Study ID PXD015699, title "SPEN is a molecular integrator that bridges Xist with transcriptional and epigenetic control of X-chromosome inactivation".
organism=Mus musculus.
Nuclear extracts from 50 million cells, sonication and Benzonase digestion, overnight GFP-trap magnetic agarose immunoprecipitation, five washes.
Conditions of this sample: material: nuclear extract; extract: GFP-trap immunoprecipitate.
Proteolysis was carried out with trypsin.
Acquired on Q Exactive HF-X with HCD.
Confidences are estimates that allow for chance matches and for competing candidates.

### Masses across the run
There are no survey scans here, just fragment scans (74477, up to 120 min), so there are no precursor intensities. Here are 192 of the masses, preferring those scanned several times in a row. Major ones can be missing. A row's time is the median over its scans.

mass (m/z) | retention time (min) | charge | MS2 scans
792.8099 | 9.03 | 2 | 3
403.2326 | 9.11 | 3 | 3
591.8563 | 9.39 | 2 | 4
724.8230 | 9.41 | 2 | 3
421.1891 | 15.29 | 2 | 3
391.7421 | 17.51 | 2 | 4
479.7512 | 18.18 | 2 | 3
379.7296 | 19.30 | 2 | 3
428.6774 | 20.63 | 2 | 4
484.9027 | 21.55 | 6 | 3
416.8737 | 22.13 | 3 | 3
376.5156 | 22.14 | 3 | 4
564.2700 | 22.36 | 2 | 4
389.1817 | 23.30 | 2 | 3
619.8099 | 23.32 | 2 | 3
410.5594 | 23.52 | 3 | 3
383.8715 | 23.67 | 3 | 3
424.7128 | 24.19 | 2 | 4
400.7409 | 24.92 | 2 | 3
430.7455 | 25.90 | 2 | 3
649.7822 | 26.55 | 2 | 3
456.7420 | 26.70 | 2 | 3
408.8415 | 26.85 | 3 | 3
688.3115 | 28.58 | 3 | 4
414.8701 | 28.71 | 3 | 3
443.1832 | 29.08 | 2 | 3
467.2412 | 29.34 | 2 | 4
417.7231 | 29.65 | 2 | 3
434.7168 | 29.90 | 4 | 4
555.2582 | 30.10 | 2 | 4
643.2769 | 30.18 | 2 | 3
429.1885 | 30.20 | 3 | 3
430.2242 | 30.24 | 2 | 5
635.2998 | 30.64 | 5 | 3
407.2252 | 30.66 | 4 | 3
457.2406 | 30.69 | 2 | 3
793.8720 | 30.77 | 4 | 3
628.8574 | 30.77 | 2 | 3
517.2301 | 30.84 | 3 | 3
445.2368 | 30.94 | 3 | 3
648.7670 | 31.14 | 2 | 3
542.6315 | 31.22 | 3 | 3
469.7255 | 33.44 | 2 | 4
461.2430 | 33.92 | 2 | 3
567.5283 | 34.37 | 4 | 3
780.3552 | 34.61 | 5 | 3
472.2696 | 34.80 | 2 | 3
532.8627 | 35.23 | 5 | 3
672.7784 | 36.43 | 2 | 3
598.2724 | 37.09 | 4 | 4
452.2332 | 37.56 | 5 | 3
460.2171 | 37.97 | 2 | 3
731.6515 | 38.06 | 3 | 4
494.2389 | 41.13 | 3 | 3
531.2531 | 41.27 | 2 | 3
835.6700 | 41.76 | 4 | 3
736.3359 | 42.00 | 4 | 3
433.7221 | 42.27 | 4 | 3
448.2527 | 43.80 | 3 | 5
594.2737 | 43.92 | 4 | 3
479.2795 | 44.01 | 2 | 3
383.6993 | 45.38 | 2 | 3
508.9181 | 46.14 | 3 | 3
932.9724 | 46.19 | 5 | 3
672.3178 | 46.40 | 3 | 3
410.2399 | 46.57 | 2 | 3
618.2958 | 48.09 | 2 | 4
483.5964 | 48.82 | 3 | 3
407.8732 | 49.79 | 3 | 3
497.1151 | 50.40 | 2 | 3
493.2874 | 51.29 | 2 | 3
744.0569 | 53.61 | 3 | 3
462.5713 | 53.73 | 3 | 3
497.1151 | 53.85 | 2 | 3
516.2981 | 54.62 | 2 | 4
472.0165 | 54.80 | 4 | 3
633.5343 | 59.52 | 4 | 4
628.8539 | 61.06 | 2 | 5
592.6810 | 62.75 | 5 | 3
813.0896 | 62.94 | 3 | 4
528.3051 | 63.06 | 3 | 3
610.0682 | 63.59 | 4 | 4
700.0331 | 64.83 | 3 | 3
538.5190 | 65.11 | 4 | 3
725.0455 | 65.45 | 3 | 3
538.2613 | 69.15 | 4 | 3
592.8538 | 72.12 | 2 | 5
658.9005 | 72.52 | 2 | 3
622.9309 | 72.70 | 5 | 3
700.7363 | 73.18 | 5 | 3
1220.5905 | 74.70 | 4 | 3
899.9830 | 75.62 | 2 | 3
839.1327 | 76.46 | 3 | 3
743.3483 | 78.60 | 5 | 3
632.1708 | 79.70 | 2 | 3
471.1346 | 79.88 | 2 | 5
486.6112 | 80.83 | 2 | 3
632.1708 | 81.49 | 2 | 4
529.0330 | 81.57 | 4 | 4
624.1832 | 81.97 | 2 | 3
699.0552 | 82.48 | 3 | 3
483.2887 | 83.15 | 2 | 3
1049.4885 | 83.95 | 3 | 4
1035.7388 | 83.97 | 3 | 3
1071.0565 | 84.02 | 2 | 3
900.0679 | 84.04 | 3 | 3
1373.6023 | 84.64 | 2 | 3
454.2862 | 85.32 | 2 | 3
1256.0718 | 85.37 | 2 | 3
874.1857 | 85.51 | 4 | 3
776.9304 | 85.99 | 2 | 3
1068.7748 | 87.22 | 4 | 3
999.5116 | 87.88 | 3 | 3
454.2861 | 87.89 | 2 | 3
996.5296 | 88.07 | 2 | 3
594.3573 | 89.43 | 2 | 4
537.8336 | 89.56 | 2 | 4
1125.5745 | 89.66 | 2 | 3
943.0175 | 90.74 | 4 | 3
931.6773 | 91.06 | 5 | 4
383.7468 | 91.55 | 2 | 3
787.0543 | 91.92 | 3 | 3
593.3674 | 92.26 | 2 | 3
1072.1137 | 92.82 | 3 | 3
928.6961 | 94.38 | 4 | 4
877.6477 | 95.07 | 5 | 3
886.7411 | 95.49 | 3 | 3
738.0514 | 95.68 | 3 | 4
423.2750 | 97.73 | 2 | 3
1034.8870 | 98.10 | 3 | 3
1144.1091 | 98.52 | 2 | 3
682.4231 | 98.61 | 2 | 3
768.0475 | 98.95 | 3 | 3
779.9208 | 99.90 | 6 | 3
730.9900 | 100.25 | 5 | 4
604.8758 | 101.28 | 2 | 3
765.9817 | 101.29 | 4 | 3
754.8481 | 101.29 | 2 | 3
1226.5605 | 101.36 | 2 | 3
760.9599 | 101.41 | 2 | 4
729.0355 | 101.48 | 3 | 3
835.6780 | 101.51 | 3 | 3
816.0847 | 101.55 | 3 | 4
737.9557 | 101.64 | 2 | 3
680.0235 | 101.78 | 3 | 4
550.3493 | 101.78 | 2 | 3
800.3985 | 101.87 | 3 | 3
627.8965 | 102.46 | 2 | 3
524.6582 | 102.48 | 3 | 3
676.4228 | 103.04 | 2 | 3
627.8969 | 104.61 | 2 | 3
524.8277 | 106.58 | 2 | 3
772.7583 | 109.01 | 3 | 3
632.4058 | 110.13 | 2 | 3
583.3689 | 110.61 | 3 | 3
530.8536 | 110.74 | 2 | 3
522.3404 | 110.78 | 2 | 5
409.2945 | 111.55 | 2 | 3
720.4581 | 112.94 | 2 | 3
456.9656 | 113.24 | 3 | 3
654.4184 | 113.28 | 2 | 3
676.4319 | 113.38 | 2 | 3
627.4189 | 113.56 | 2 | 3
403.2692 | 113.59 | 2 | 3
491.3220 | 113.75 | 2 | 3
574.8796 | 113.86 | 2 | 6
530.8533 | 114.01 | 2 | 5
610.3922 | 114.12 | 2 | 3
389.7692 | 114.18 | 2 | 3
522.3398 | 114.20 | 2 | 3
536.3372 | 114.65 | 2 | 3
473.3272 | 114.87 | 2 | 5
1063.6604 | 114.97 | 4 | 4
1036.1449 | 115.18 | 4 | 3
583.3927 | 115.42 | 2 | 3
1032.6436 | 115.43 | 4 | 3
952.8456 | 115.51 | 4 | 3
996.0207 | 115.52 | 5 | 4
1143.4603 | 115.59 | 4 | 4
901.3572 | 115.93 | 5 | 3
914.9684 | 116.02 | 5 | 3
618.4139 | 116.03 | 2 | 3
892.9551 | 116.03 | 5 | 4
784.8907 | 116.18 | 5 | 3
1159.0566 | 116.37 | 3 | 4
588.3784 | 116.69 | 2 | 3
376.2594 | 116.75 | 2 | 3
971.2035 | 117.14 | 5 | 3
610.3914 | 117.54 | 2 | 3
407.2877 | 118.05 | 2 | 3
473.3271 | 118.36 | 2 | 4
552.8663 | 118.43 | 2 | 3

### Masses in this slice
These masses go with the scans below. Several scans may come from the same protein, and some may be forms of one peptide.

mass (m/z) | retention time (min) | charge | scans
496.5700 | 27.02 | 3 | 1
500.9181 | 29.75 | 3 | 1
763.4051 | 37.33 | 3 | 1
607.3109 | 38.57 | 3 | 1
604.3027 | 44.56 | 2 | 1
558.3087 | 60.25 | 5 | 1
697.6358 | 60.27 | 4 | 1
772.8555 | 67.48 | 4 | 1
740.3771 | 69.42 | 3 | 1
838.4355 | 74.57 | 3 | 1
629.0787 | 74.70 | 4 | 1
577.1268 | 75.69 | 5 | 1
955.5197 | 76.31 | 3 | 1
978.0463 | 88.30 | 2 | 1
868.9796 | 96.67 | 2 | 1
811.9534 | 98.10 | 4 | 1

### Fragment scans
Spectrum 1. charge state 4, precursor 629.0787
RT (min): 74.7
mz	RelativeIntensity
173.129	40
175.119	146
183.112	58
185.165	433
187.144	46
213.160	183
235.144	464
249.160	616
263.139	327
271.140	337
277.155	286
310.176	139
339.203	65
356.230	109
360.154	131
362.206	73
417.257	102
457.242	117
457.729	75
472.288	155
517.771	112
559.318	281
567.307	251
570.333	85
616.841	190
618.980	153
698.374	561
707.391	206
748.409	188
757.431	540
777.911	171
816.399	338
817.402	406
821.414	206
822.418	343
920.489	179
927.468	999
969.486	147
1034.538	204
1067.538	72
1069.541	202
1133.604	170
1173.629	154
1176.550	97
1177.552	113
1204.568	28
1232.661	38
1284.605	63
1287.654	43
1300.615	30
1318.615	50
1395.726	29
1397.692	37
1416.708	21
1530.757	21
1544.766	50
Best match: IYVGNLPSDVREKDLEDLFYK
Chance of being right: 90%
Source protein: Serine/arginine-rich splicing factor 9 (Srsf9, Q9D0B0)
Labelled peaks:
* 310.176 = y2
* 457.242 = y3
* 570.333 = y4
* 927.468 = y7
* 777.911 = y12²⁺
* 1069.541 = y18²⁺
* 277.155 = b2
* 757.431 = b7
* 567.307 = b15³⁺
* 249.160 = a2
* 271.140 = int. VGN
Probably mixed in: LVEGILHAPDAGWGNLVYVVNYPKDNKR, 5+, precursor 628.34. Ions: y1 175.119, b2 213.160, y3 417.257, y7 920.489, y8 1034.538, y9 1133.604, b12 1173.629

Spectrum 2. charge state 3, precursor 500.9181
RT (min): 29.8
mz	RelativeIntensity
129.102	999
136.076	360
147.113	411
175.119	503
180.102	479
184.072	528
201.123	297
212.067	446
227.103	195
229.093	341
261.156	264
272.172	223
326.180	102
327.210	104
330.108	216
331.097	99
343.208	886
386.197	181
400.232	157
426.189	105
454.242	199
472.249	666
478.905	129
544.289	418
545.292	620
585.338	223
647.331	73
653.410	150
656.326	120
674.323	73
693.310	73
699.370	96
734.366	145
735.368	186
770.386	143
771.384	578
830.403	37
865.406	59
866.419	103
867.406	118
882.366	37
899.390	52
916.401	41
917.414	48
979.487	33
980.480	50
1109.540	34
Best match: LSAQSNSNNIEPAR
Chance of being right: 90%
Source protein: E3 ubiquitin-protein ligase TRIP12 (Trip12, G5E870)
Labelled peaks:
* 175.119 = y1
* 343.208 = y3
* 472.249 = y4
* 585.338 = y5
* 699.370 = y6
* 201.123 = b2
* 916.401 = b9
* 326.180 = y3-NH3
* 454.242 = y4-H2O
* 899.390 = b9-NH3

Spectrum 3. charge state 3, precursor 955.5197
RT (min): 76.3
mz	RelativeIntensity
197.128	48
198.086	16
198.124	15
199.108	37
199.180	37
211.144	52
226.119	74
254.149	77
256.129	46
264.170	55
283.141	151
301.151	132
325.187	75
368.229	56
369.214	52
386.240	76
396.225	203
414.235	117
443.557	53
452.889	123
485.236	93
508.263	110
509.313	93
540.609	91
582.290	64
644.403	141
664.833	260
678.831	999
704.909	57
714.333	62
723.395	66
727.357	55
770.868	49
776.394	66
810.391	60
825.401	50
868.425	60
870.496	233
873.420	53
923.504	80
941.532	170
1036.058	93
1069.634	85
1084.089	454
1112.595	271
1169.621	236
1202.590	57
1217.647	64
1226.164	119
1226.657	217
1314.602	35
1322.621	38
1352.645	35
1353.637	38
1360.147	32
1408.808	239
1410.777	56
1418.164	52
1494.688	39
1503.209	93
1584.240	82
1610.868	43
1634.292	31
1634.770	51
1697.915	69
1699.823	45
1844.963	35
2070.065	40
Best match: AAGTLLNGPPQFSTTPEIKAPEPLSSLK
Chance of being right: 90%
Source protein: CCR4-NOT transcription complex subunit 3 (Cnot3, Q8K0V4)
Labelled peaks:
* 644.403 = y6
* 870.496 = y8
* 941.532 = y9
* 1069.634 = y10
* 1408.808 = y13
* 704.909 = y13²⁺
* 1084.089 = y20²⁺
* 1112.595 = y21²⁺
* 1169.621 = y22²⁺
* 1226.164 = y23²⁺
* 301.151 = b4
* 414.235 = b5
* 1217.647 = y23-NH3²⁺
* 283.141 = b4-H2O
* 396.225 = b5-H2O
* 509.313 = b6-H2O
* 386.240 = a5
* 198.124 = int. PQ-CO
* 199.108 = int. TP
* 211.144 = int. PL
* 226.119 = int. PQ
* 1226.657 = y23²⁺ M+1

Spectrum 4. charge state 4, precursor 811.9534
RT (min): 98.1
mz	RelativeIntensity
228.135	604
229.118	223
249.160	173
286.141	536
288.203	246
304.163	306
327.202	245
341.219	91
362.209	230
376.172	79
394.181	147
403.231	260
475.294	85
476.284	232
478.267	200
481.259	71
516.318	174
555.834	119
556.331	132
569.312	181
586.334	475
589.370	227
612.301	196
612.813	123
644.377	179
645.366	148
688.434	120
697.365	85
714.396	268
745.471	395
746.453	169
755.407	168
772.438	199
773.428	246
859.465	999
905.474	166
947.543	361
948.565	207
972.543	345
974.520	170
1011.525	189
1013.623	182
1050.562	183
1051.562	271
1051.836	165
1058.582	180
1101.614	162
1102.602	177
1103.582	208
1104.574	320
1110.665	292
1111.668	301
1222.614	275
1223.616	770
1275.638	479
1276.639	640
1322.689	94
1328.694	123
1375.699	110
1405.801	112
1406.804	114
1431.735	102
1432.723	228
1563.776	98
Best match: VVYIFGPPVKEPPTDVTPTFLTTGVLSTLR
Chance of being right: 90%
Source protein: GMP synthase [glutamine-hydrolyzing] (Gmps, Q3THK7)
Labelled peaks:
* 288.203 = y2
* 476.284 = y4
* 589.370 = y5
* 688.434 = y6
* 745.471 = y7
* 947.543 = y9
* 1405.801 = y13
* 362.209 = b3
* 475.294 = b4
* 972.543 = b9
* 1328.694 = b25²⁺
* 1406.804 = y13 M+1

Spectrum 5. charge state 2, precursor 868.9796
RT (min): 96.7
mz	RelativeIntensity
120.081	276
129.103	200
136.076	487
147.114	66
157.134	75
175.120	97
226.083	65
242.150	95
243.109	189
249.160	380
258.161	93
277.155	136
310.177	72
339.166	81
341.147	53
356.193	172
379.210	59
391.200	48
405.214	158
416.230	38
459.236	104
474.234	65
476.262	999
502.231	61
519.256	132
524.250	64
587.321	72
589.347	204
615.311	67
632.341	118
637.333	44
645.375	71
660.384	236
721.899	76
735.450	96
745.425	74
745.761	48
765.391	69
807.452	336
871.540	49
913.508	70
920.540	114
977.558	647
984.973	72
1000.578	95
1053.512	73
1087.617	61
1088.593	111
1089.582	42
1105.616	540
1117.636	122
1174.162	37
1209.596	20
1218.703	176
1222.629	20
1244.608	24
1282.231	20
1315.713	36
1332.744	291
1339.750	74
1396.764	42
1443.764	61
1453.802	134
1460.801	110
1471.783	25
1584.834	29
Best match: YIQNLQGLFALPFGR
Chance of being right: 99%
Source protein: E3 ubiquitin-protein ligase TRIP12 (Trip12, G5E870)
Labelled peaks:
* 175.120 = y1
* 379.210 = y3
* 476.262 = y4
* 589.347 = y5
* 660.384 = y6
* 807.452 = y7
* 920.540 = y8
* 977.558 = y9
* 1105.616 = y10
* 1218.703 = y11
* 1332.744 = y12
* 1460.801 = y13
* 277.155 = b2
* 405.214 = b3
* 519.256 = b4
* 632.341 = b5
* 459.236 = y4-NH3
* 1088.593 = y10-NH3
* 1315.713 = y12-NH3
* 1443.764 = y13-NH3
* 502.231 = b4-NH3
* 615.311 = b5-NH3
* 249.160 = a2
* 242.150 = int. IQ
* 243.109 = int. QN
* 356.193 = int. IQN
* 120.081 = immonium F
* 136.076 = immonium Y

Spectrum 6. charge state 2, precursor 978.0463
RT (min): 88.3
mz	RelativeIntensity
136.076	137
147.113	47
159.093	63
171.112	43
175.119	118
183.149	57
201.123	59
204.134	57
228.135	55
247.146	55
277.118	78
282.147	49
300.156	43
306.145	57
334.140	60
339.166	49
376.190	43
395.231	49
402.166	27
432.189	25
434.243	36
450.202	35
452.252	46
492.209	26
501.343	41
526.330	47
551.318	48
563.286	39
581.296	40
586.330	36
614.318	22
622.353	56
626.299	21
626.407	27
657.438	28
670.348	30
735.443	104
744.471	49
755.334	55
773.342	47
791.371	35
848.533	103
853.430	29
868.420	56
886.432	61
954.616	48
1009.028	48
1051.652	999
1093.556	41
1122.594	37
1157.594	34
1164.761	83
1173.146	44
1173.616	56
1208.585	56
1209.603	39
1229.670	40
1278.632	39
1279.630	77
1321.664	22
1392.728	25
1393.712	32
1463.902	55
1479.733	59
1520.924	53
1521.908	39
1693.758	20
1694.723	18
Best match: SAFEGPTTLPPISGVALLGK
Chance of being right: 99%
Source protein: Uncharacterized protein (8030474K03Rik, Q8BZY1)
Labelled peaks:
* 147.113 = y1
* 204.134 = y2
* 501.343 = y5
* 657.438 = y7
* 744.471 = y8
* 954.616 = y10
* 1051.652 = y11
* 526.330 = y11²⁺
* 1164.761 = y12
* 1463.902 = y15
* 1520.924 = y16
* 306.145 = b3
* 492.209 = b5
* 791.371 = b8
* 773.342 = b8-H2O
* 886.432 = b9-H2O
* 228.135 = int. GVA
* 282.147 = int. PTT-H2O
* 300.156 = int. PTT
* 334.140 = int. FEG
* 395.231 = int. PPIS
* 452.252 = int. PPISG
* 551.318 = int. PPISGV

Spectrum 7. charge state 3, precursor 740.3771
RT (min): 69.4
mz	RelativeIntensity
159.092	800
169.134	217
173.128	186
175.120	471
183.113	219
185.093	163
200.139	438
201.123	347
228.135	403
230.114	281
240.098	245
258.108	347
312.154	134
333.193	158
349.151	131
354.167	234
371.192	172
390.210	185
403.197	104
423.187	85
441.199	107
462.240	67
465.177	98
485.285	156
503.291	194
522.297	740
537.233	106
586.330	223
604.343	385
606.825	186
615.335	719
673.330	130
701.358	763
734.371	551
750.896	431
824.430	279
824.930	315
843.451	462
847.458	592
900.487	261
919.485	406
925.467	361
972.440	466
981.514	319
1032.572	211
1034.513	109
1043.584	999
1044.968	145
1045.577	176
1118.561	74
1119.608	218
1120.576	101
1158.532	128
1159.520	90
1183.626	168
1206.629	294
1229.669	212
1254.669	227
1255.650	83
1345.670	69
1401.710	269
Best match: QELSNFVGDWPVDKTISQR
Chance of being right: 99%
Source protein: NEDD4-binding protein 2-like 2 (N4bp2, F8VQG7)
Labelled peaks:
* 175.120 = y1
* 390.210 = y3
* 503.291 = y4
* 604.343 = y5
* 847.458 = y7
* 1043.584 = y9
* 522.297 = y9²⁺
* 1229.669 = y10
* 615.335 = y10²⁺
* 1401.710 = y12
* 701.358 = y12²⁺
* 750.896 = y13²⁺
* 824.430 = y14²⁺
* 981.514 = y17²⁺
* 258.108 = b2
* 371.192 = b3
* 485.285 = y4-H2O
* 586.330 = y5-H2O
* 606.825 = y10-NH3²⁺
* 240.098 = b2-H2O
* 354.167 = b3-NH3
* 441.199 = b4-NH3
* 972.440 = b9-H2O
* 1158.532 = b10-H2O
* 1159.520 = b10-NH3
* 230.114 = a2
* 734.371 = prec-H2O³⁺
* 173.128 = int. LS-CO
* 183.113 = int. LS-H2O
* 201.123 = int. LS
* 312.154 = int. PVD
* 349.151 = int. SNF
* 159.092 = immonium W
* 824.930 = y14²⁺ M+1

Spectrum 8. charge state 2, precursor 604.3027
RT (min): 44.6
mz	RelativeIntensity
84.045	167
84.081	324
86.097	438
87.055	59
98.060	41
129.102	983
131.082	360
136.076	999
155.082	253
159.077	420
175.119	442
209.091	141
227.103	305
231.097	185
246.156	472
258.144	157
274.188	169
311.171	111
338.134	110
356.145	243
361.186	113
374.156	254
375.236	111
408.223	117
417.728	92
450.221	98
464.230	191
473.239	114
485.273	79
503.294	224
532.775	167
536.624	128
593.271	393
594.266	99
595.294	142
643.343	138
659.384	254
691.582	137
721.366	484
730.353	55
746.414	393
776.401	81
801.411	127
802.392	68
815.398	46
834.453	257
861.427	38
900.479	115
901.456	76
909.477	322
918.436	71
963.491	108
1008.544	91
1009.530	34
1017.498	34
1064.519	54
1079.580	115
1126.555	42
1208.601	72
Best match: [+42.0106]-TTELKETMGR
Chance of being right: 99%
Source protein: Zinc finger protein 105 (Zfp105, G3X9I0)
Labelled peaks:
* 175.119 = y1
* 464.230 = y4
* 593.271 = y5
* 721.366 = y6
* 361.186 = y6²⁺
* 834.453 = y7
* 417.728 = y7²⁺
* 963.491 = y8
* 532.775 = y9²⁺
* 374.156 = b3
* 227.103 = b2-H2O
* 356.145 = b3-H2O
* 595.294 = prec-H2O²⁺
* 84.045 = immonium E-H2O
* 84.081 = immonium K-NH3
* 86.097 = immonium L/I
Probably mixed in: SAVTGGKEAVYSGVQSLR, 3+, precursor 603.66. Ions: b2 159.077, b3 258.144, y3 375.236, b6 473.239, y4 503.294, y6 659.384, y7 746.414, b9 801.411, b10 900.479, y8 909.477, y9 1008.544, y10 1079.580

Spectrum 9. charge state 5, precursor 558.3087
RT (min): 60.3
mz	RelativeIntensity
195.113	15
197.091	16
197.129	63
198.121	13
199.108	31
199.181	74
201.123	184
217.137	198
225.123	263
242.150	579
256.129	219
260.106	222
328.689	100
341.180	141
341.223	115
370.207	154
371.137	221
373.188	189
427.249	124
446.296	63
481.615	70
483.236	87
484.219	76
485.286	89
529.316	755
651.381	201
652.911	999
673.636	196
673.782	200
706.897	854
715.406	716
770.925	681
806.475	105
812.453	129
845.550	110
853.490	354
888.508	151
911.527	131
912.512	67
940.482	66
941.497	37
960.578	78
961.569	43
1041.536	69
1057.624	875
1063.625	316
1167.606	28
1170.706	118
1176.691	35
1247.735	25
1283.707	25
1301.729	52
Best match: VNKDNLTDLYVQHAIPLPQRDLPK
Chance of being right: 60%
Source protein: Ashwin (Q922M7), if the peptide is right
Labelled peaks:
* 853.490 = y7
* 427.249 = y7²⁺
* 1063.625 = y9
* 1176.691 = y10
* 1247.735 = y11
* 806.475 = y14²⁺
* 370.207 = y6-NH3²⁺
* 197.091 = b2-NH3

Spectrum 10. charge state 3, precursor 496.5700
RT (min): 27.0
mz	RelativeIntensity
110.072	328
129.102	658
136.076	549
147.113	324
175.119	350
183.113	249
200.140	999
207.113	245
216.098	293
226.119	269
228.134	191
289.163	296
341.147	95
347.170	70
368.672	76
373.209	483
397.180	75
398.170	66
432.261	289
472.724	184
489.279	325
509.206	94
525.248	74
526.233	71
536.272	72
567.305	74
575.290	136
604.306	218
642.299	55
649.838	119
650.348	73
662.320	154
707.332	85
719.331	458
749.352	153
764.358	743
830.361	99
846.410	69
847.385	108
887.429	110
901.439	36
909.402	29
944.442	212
Best match: NTAGAQPQDDSIGGR with an M+1 precursor
Chance of being right: 99%
Source protein: E3 ubiquitin-protein ligase TRIP12 (Trip12, G5E870)
Labelled peaks:
* 175.119 = y1
* 289.163 = y3
* 489.279 = y5
* 604.306 = y6
* 719.331 = y7
* 847.385 = y8
* 944.442 = y9
* 472.724 = y9²⁺
* 216.098 = b2
* 830.361 = y8-NH3
* 397.180 = b5-H2O
* 398.170 = b5-NH3
* 525.248 = b6-H2O
* 526.233 = b6-NH3
* 228.134 = int. IGG
* 341.147 = int. PQD

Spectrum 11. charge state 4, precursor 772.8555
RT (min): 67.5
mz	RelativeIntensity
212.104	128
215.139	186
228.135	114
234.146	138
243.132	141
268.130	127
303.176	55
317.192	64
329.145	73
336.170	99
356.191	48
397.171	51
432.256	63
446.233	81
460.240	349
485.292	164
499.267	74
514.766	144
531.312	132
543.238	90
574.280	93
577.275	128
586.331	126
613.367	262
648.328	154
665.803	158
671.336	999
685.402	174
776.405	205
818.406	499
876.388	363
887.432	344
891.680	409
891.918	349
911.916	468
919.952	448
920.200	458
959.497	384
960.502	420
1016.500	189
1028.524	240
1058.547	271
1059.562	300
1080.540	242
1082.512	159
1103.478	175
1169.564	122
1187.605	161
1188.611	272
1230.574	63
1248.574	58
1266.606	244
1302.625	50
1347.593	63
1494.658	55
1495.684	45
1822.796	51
Best match: ELGDVSHGGHNPFFQEAPSTYFPNPESK
Chance of being right: 90%
Source protein: NEDD4-binding protein 2-like 2 (N4bp2, F8VQG7)
Labelled peaks:
* 234.146 = y2
* 460.240 = y4
* 574.280 = y5
* 671.336 = y6
* 336.170 = y6²⁺
* 818.406 = y7
* 1082.512 = y9
* 1169.564 = y10
* 1266.606 = y11
* 243.132 = b2
* 1103.478 = b11
* 1347.593 = b13
* 1494.658 = b14
* 876.388 = b16²⁺
* 1822.796 = b17
* 911.916 = b17²⁺
* 1248.574 = y11-H2O
* 397.171 = b4-H2O
* 543.238 = b11-H2O²⁺
* 665.803 = b13-NH3²⁺
* 215.139 = a2
* 329.145 = int. QEA

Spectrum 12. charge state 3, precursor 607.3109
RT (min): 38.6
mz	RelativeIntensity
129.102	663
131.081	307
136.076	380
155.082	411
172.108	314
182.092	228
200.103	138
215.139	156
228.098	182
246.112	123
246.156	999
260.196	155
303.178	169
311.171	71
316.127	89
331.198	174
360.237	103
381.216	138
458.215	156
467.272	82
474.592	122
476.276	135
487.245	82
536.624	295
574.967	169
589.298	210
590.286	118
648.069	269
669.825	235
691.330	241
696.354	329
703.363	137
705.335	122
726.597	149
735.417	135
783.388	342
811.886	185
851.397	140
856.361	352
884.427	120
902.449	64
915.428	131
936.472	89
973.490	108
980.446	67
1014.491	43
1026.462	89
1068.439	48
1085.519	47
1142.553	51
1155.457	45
Best match: KPNPLANSNTSGYSELK
Chance of being right: 90%
Source protein: E3 ubiquitin-protein ligase TRIP12 (Trip12, G5E870)
Labelled peaks:
* 260.196 = y2
* 476.276 = y4
* 696.354 = y6
* 783.388 = y7
* 884.427 = y8
* 1085.519 = y10
* 735.417 = b7
* 936.472 = b9
* 129.102 = y1-H2O
* 311.171 = y5-H2O²⁺
* 136.076 = immonium Y

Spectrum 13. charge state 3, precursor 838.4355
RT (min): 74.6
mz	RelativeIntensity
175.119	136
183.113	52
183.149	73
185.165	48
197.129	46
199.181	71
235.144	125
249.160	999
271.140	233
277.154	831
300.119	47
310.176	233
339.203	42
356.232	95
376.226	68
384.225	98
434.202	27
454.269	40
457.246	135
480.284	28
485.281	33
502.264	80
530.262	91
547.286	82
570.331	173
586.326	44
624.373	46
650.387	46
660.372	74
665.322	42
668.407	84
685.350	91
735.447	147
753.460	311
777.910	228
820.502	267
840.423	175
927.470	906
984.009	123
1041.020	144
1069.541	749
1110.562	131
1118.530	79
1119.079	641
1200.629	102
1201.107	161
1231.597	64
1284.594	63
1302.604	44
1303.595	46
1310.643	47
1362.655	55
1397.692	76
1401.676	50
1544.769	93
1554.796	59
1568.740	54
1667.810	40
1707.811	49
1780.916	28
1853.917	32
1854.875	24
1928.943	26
The same neutral mass as scan 1, in a different charge state and at about the same time. Recurring here: that scan's b2, y2, y3, y4, y7, y12²⁺ and y18²⁺.
Best match: IYVGNLPSDVREKDLEDLFYK
Chance of being right: 99%
Source protein: Serine/arginine-rich splicing factor 9 (Srsf9, Q9D0B0)
Labelled peaks:
* 310.176 = y2
* 457.246 = y3
* 570.331 = y4
* 685.350 = y5
* 927.470 = y7
* 1554.796 = y12
* 777.910 = y12²⁺
* 1853.917 = y15
* 984.009 = y16²⁺
* 1041.020 = y17²⁺
* 1069.541 = y18²⁺
* 1119.079 = y19²⁺
* 1200.629 = y20²⁺
* 277.154 = b2
* 376.226 = b3
* 547.286 = b5
* 660.372 = b6
* 1110.562 = y19-NH3²⁺
* 530.262 = b5-NH3
* 249.160 = a2
* 271.140 = int. VGN
* 300.119 = int. PSD
* 384.225 = int. VGNL
* 434.202 = int. YVGN

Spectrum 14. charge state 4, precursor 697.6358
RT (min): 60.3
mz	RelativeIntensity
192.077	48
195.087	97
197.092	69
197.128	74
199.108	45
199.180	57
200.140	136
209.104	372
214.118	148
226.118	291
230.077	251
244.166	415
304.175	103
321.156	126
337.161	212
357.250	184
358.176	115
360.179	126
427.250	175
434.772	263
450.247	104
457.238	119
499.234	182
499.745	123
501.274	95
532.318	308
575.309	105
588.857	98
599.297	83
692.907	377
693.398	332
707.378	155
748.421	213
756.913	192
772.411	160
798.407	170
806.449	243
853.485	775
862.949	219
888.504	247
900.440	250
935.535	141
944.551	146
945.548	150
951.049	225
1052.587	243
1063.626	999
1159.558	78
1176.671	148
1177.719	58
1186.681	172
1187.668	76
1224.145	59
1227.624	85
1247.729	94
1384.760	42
Best match: VNKDNLTDLYVQHAIPLPQRDLPK
Chance of being right: 90%
Source protein: Ashwin (Q922M7)
Labelled peaks:
* 244.166 = y2
* 357.250 = y3
* 853.485 = y7
* 427.250 = y7²⁺
* 1063.626 = y9
* 532.318 = y9²⁺
* 588.857 = y10²⁺
* 1247.729 = y11
* 692.907 = y12²⁺
* 944.551 = y16²⁺
* 1052.587 = y18²⁺
* 214.118 = b2
* 457.238 = b4
* 900.440 = b8
* 862.949 = b15²⁺
* 748.421 = y13-NH3²⁺
* 935.535 = y16-H2O²⁺
* 197.092 = b2-NH3
* 1159.558 = b10-NH3
* 209.104 = int. HA
* 226.118 = int. PQ
* 230.077 = int. DN
* 337.161 = int. QHA
* 450.247 = int. QHAI

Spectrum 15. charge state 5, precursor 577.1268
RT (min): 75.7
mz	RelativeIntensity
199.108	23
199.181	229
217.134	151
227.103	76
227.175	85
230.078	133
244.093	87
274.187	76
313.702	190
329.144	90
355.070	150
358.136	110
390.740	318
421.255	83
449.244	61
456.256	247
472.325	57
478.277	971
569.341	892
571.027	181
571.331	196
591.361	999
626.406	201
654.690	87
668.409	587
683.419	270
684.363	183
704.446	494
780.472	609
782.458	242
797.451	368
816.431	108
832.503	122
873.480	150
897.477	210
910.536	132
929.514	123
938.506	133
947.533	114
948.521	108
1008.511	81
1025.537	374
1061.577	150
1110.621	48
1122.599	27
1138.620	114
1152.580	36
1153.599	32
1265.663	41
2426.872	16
Best match: ILGRELDLPEELVSRHPFPGPGLAIR
Chance of being right: 90%
Source protein: GMP synthase [glutamine-hydrolyzing] (Gmps, Q3THK7)
Labelled peaks:
* 472.325 = y4
* 313.702 = y6²⁺
* 683.419 = y7
* 780.472 = y8
* 390.740 = y8²⁺
* 227.175 = b2
* 569.341 = b5
* 797.451 = b7
* 910.536 = b8
* 1265.663 = b11
* 929.514 = b16²⁺
* 199.181 = a2
* 456.256 = int. LGRE

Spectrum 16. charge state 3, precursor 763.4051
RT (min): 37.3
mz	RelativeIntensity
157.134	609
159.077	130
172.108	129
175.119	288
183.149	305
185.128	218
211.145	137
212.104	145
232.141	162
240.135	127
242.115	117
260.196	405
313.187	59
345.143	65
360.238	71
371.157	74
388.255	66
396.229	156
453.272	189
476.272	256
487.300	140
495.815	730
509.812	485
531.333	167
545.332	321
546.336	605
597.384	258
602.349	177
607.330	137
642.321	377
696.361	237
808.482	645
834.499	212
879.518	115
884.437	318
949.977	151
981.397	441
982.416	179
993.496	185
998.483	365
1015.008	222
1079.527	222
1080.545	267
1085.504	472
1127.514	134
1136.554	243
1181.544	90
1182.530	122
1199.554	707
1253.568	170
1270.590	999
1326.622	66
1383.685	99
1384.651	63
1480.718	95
Against scan 12, this peptide measures about 468.28 Da heavier. Shared peaks include that scan's y2, y4, y6, y8 and y10.
Best match: AIQRKPNPLANSNTSGYSELK
Chance of being right: 99%
Source protein: E3 ubiquitin-protein ligase TRIP12 (Trip12, G5E870)
Labelled peaks:
* 260.196 = y2
* 476.272 = y4
* 696.361 = y6
* 884.437 = y8
* 998.483 = y9
* 1085.504 = y10
* 1199.554 = y11
* 1270.590 = y12
* 1383.685 = y13
* 1480.718 = y14
* 185.128 = b2
* 313.187 = b3
* 597.384 = b5
* 808.482 = b7
* 453.272 = b8²⁺
* 509.812 = b9²⁺
* 545.332 = b10²⁺
* 602.349 = b11²⁺
* 1015.008 = b19²⁺
* 1181.544 = y11-H2O
* 1182.530 = y11-NH3
* 1253.568 = y12-NH3
* 396.229 = b7-NH3²⁺
* 157.134 = a2
* 183.149 = int. PL-CO
* 211.145 = int. PL
* 212.104 = int. PN

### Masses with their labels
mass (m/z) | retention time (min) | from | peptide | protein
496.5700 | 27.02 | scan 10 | NTAGAQPQDDSIGGR with an M+1 precursor | Trip12
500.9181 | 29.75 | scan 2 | LSAQSNSNNIEPAR | Trip12
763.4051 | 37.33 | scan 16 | AIQRKPNPLANSNTSGYSELK | Trip12
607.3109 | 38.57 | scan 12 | KPNPLANSNTSGYSELK | Trip12
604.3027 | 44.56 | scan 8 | [+42.0106]-TTELKETMGR | Zfp105
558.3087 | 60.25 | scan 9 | VNKDNLTDLYVQHAIPLPQRDLPK (uncertain) | Ashwin (Q922M7), if the peptide is right
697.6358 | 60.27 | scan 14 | VNKDNLTDLYVQHAIPLPQRDLPK | Ashwin (Q922M7)
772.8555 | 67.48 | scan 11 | ELGDVSHGGHNPFFQEAPSTYFPNPESK | N4bp2
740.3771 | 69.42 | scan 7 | QELSNFVGDWPVDKTISQR | N4bp2
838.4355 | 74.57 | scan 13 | IYVGNLPSDVREKDLEDLFYK | Srsf9
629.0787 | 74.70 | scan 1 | IYVGNLPSDVREKDLEDLFYK | Srsf9
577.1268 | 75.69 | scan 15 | ILGRELDLPEELVSRHPFPGPGLAIR | Gmps
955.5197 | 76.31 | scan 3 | AAGTLLNGPPQFSTTPEIKAPEPLSSLK | Cnot3
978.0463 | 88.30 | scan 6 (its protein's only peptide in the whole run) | SAFEGPTTLPPISGVALLGK | Uncharacterized protein (Q8BZY1) (rests on one peptide)
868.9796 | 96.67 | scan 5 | YIQNLQGLFALPFGR | Trip12
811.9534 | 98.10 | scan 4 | VVYIFGPPVKEPPTDVTPTFLTTGVLSTLR | Gmps

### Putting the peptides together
- Scans 2, 5, 10, 12 and 16: 5 peptides of E3 ubiquitin-protein ligase TRIP12 (Trip12, G5E870). These scans cover residues 19-33, 828-848, 1086-1099 and 1702-1716 of its 2025 residues.
- Scans 4 and 15: 2 peptides of GMP synthase [glutamine-hydrolyzing] (Gmps, Q3THK7). These scans cover residues 421-446 and 560-589 of its 693 residues.
- Scans 7 and 11: 2 peptides of NEDD4-binding protein 2-like 2 (N4bp2, F8VQG7). These scans cover residues 584-611 and 701-719 of its 1678 residues.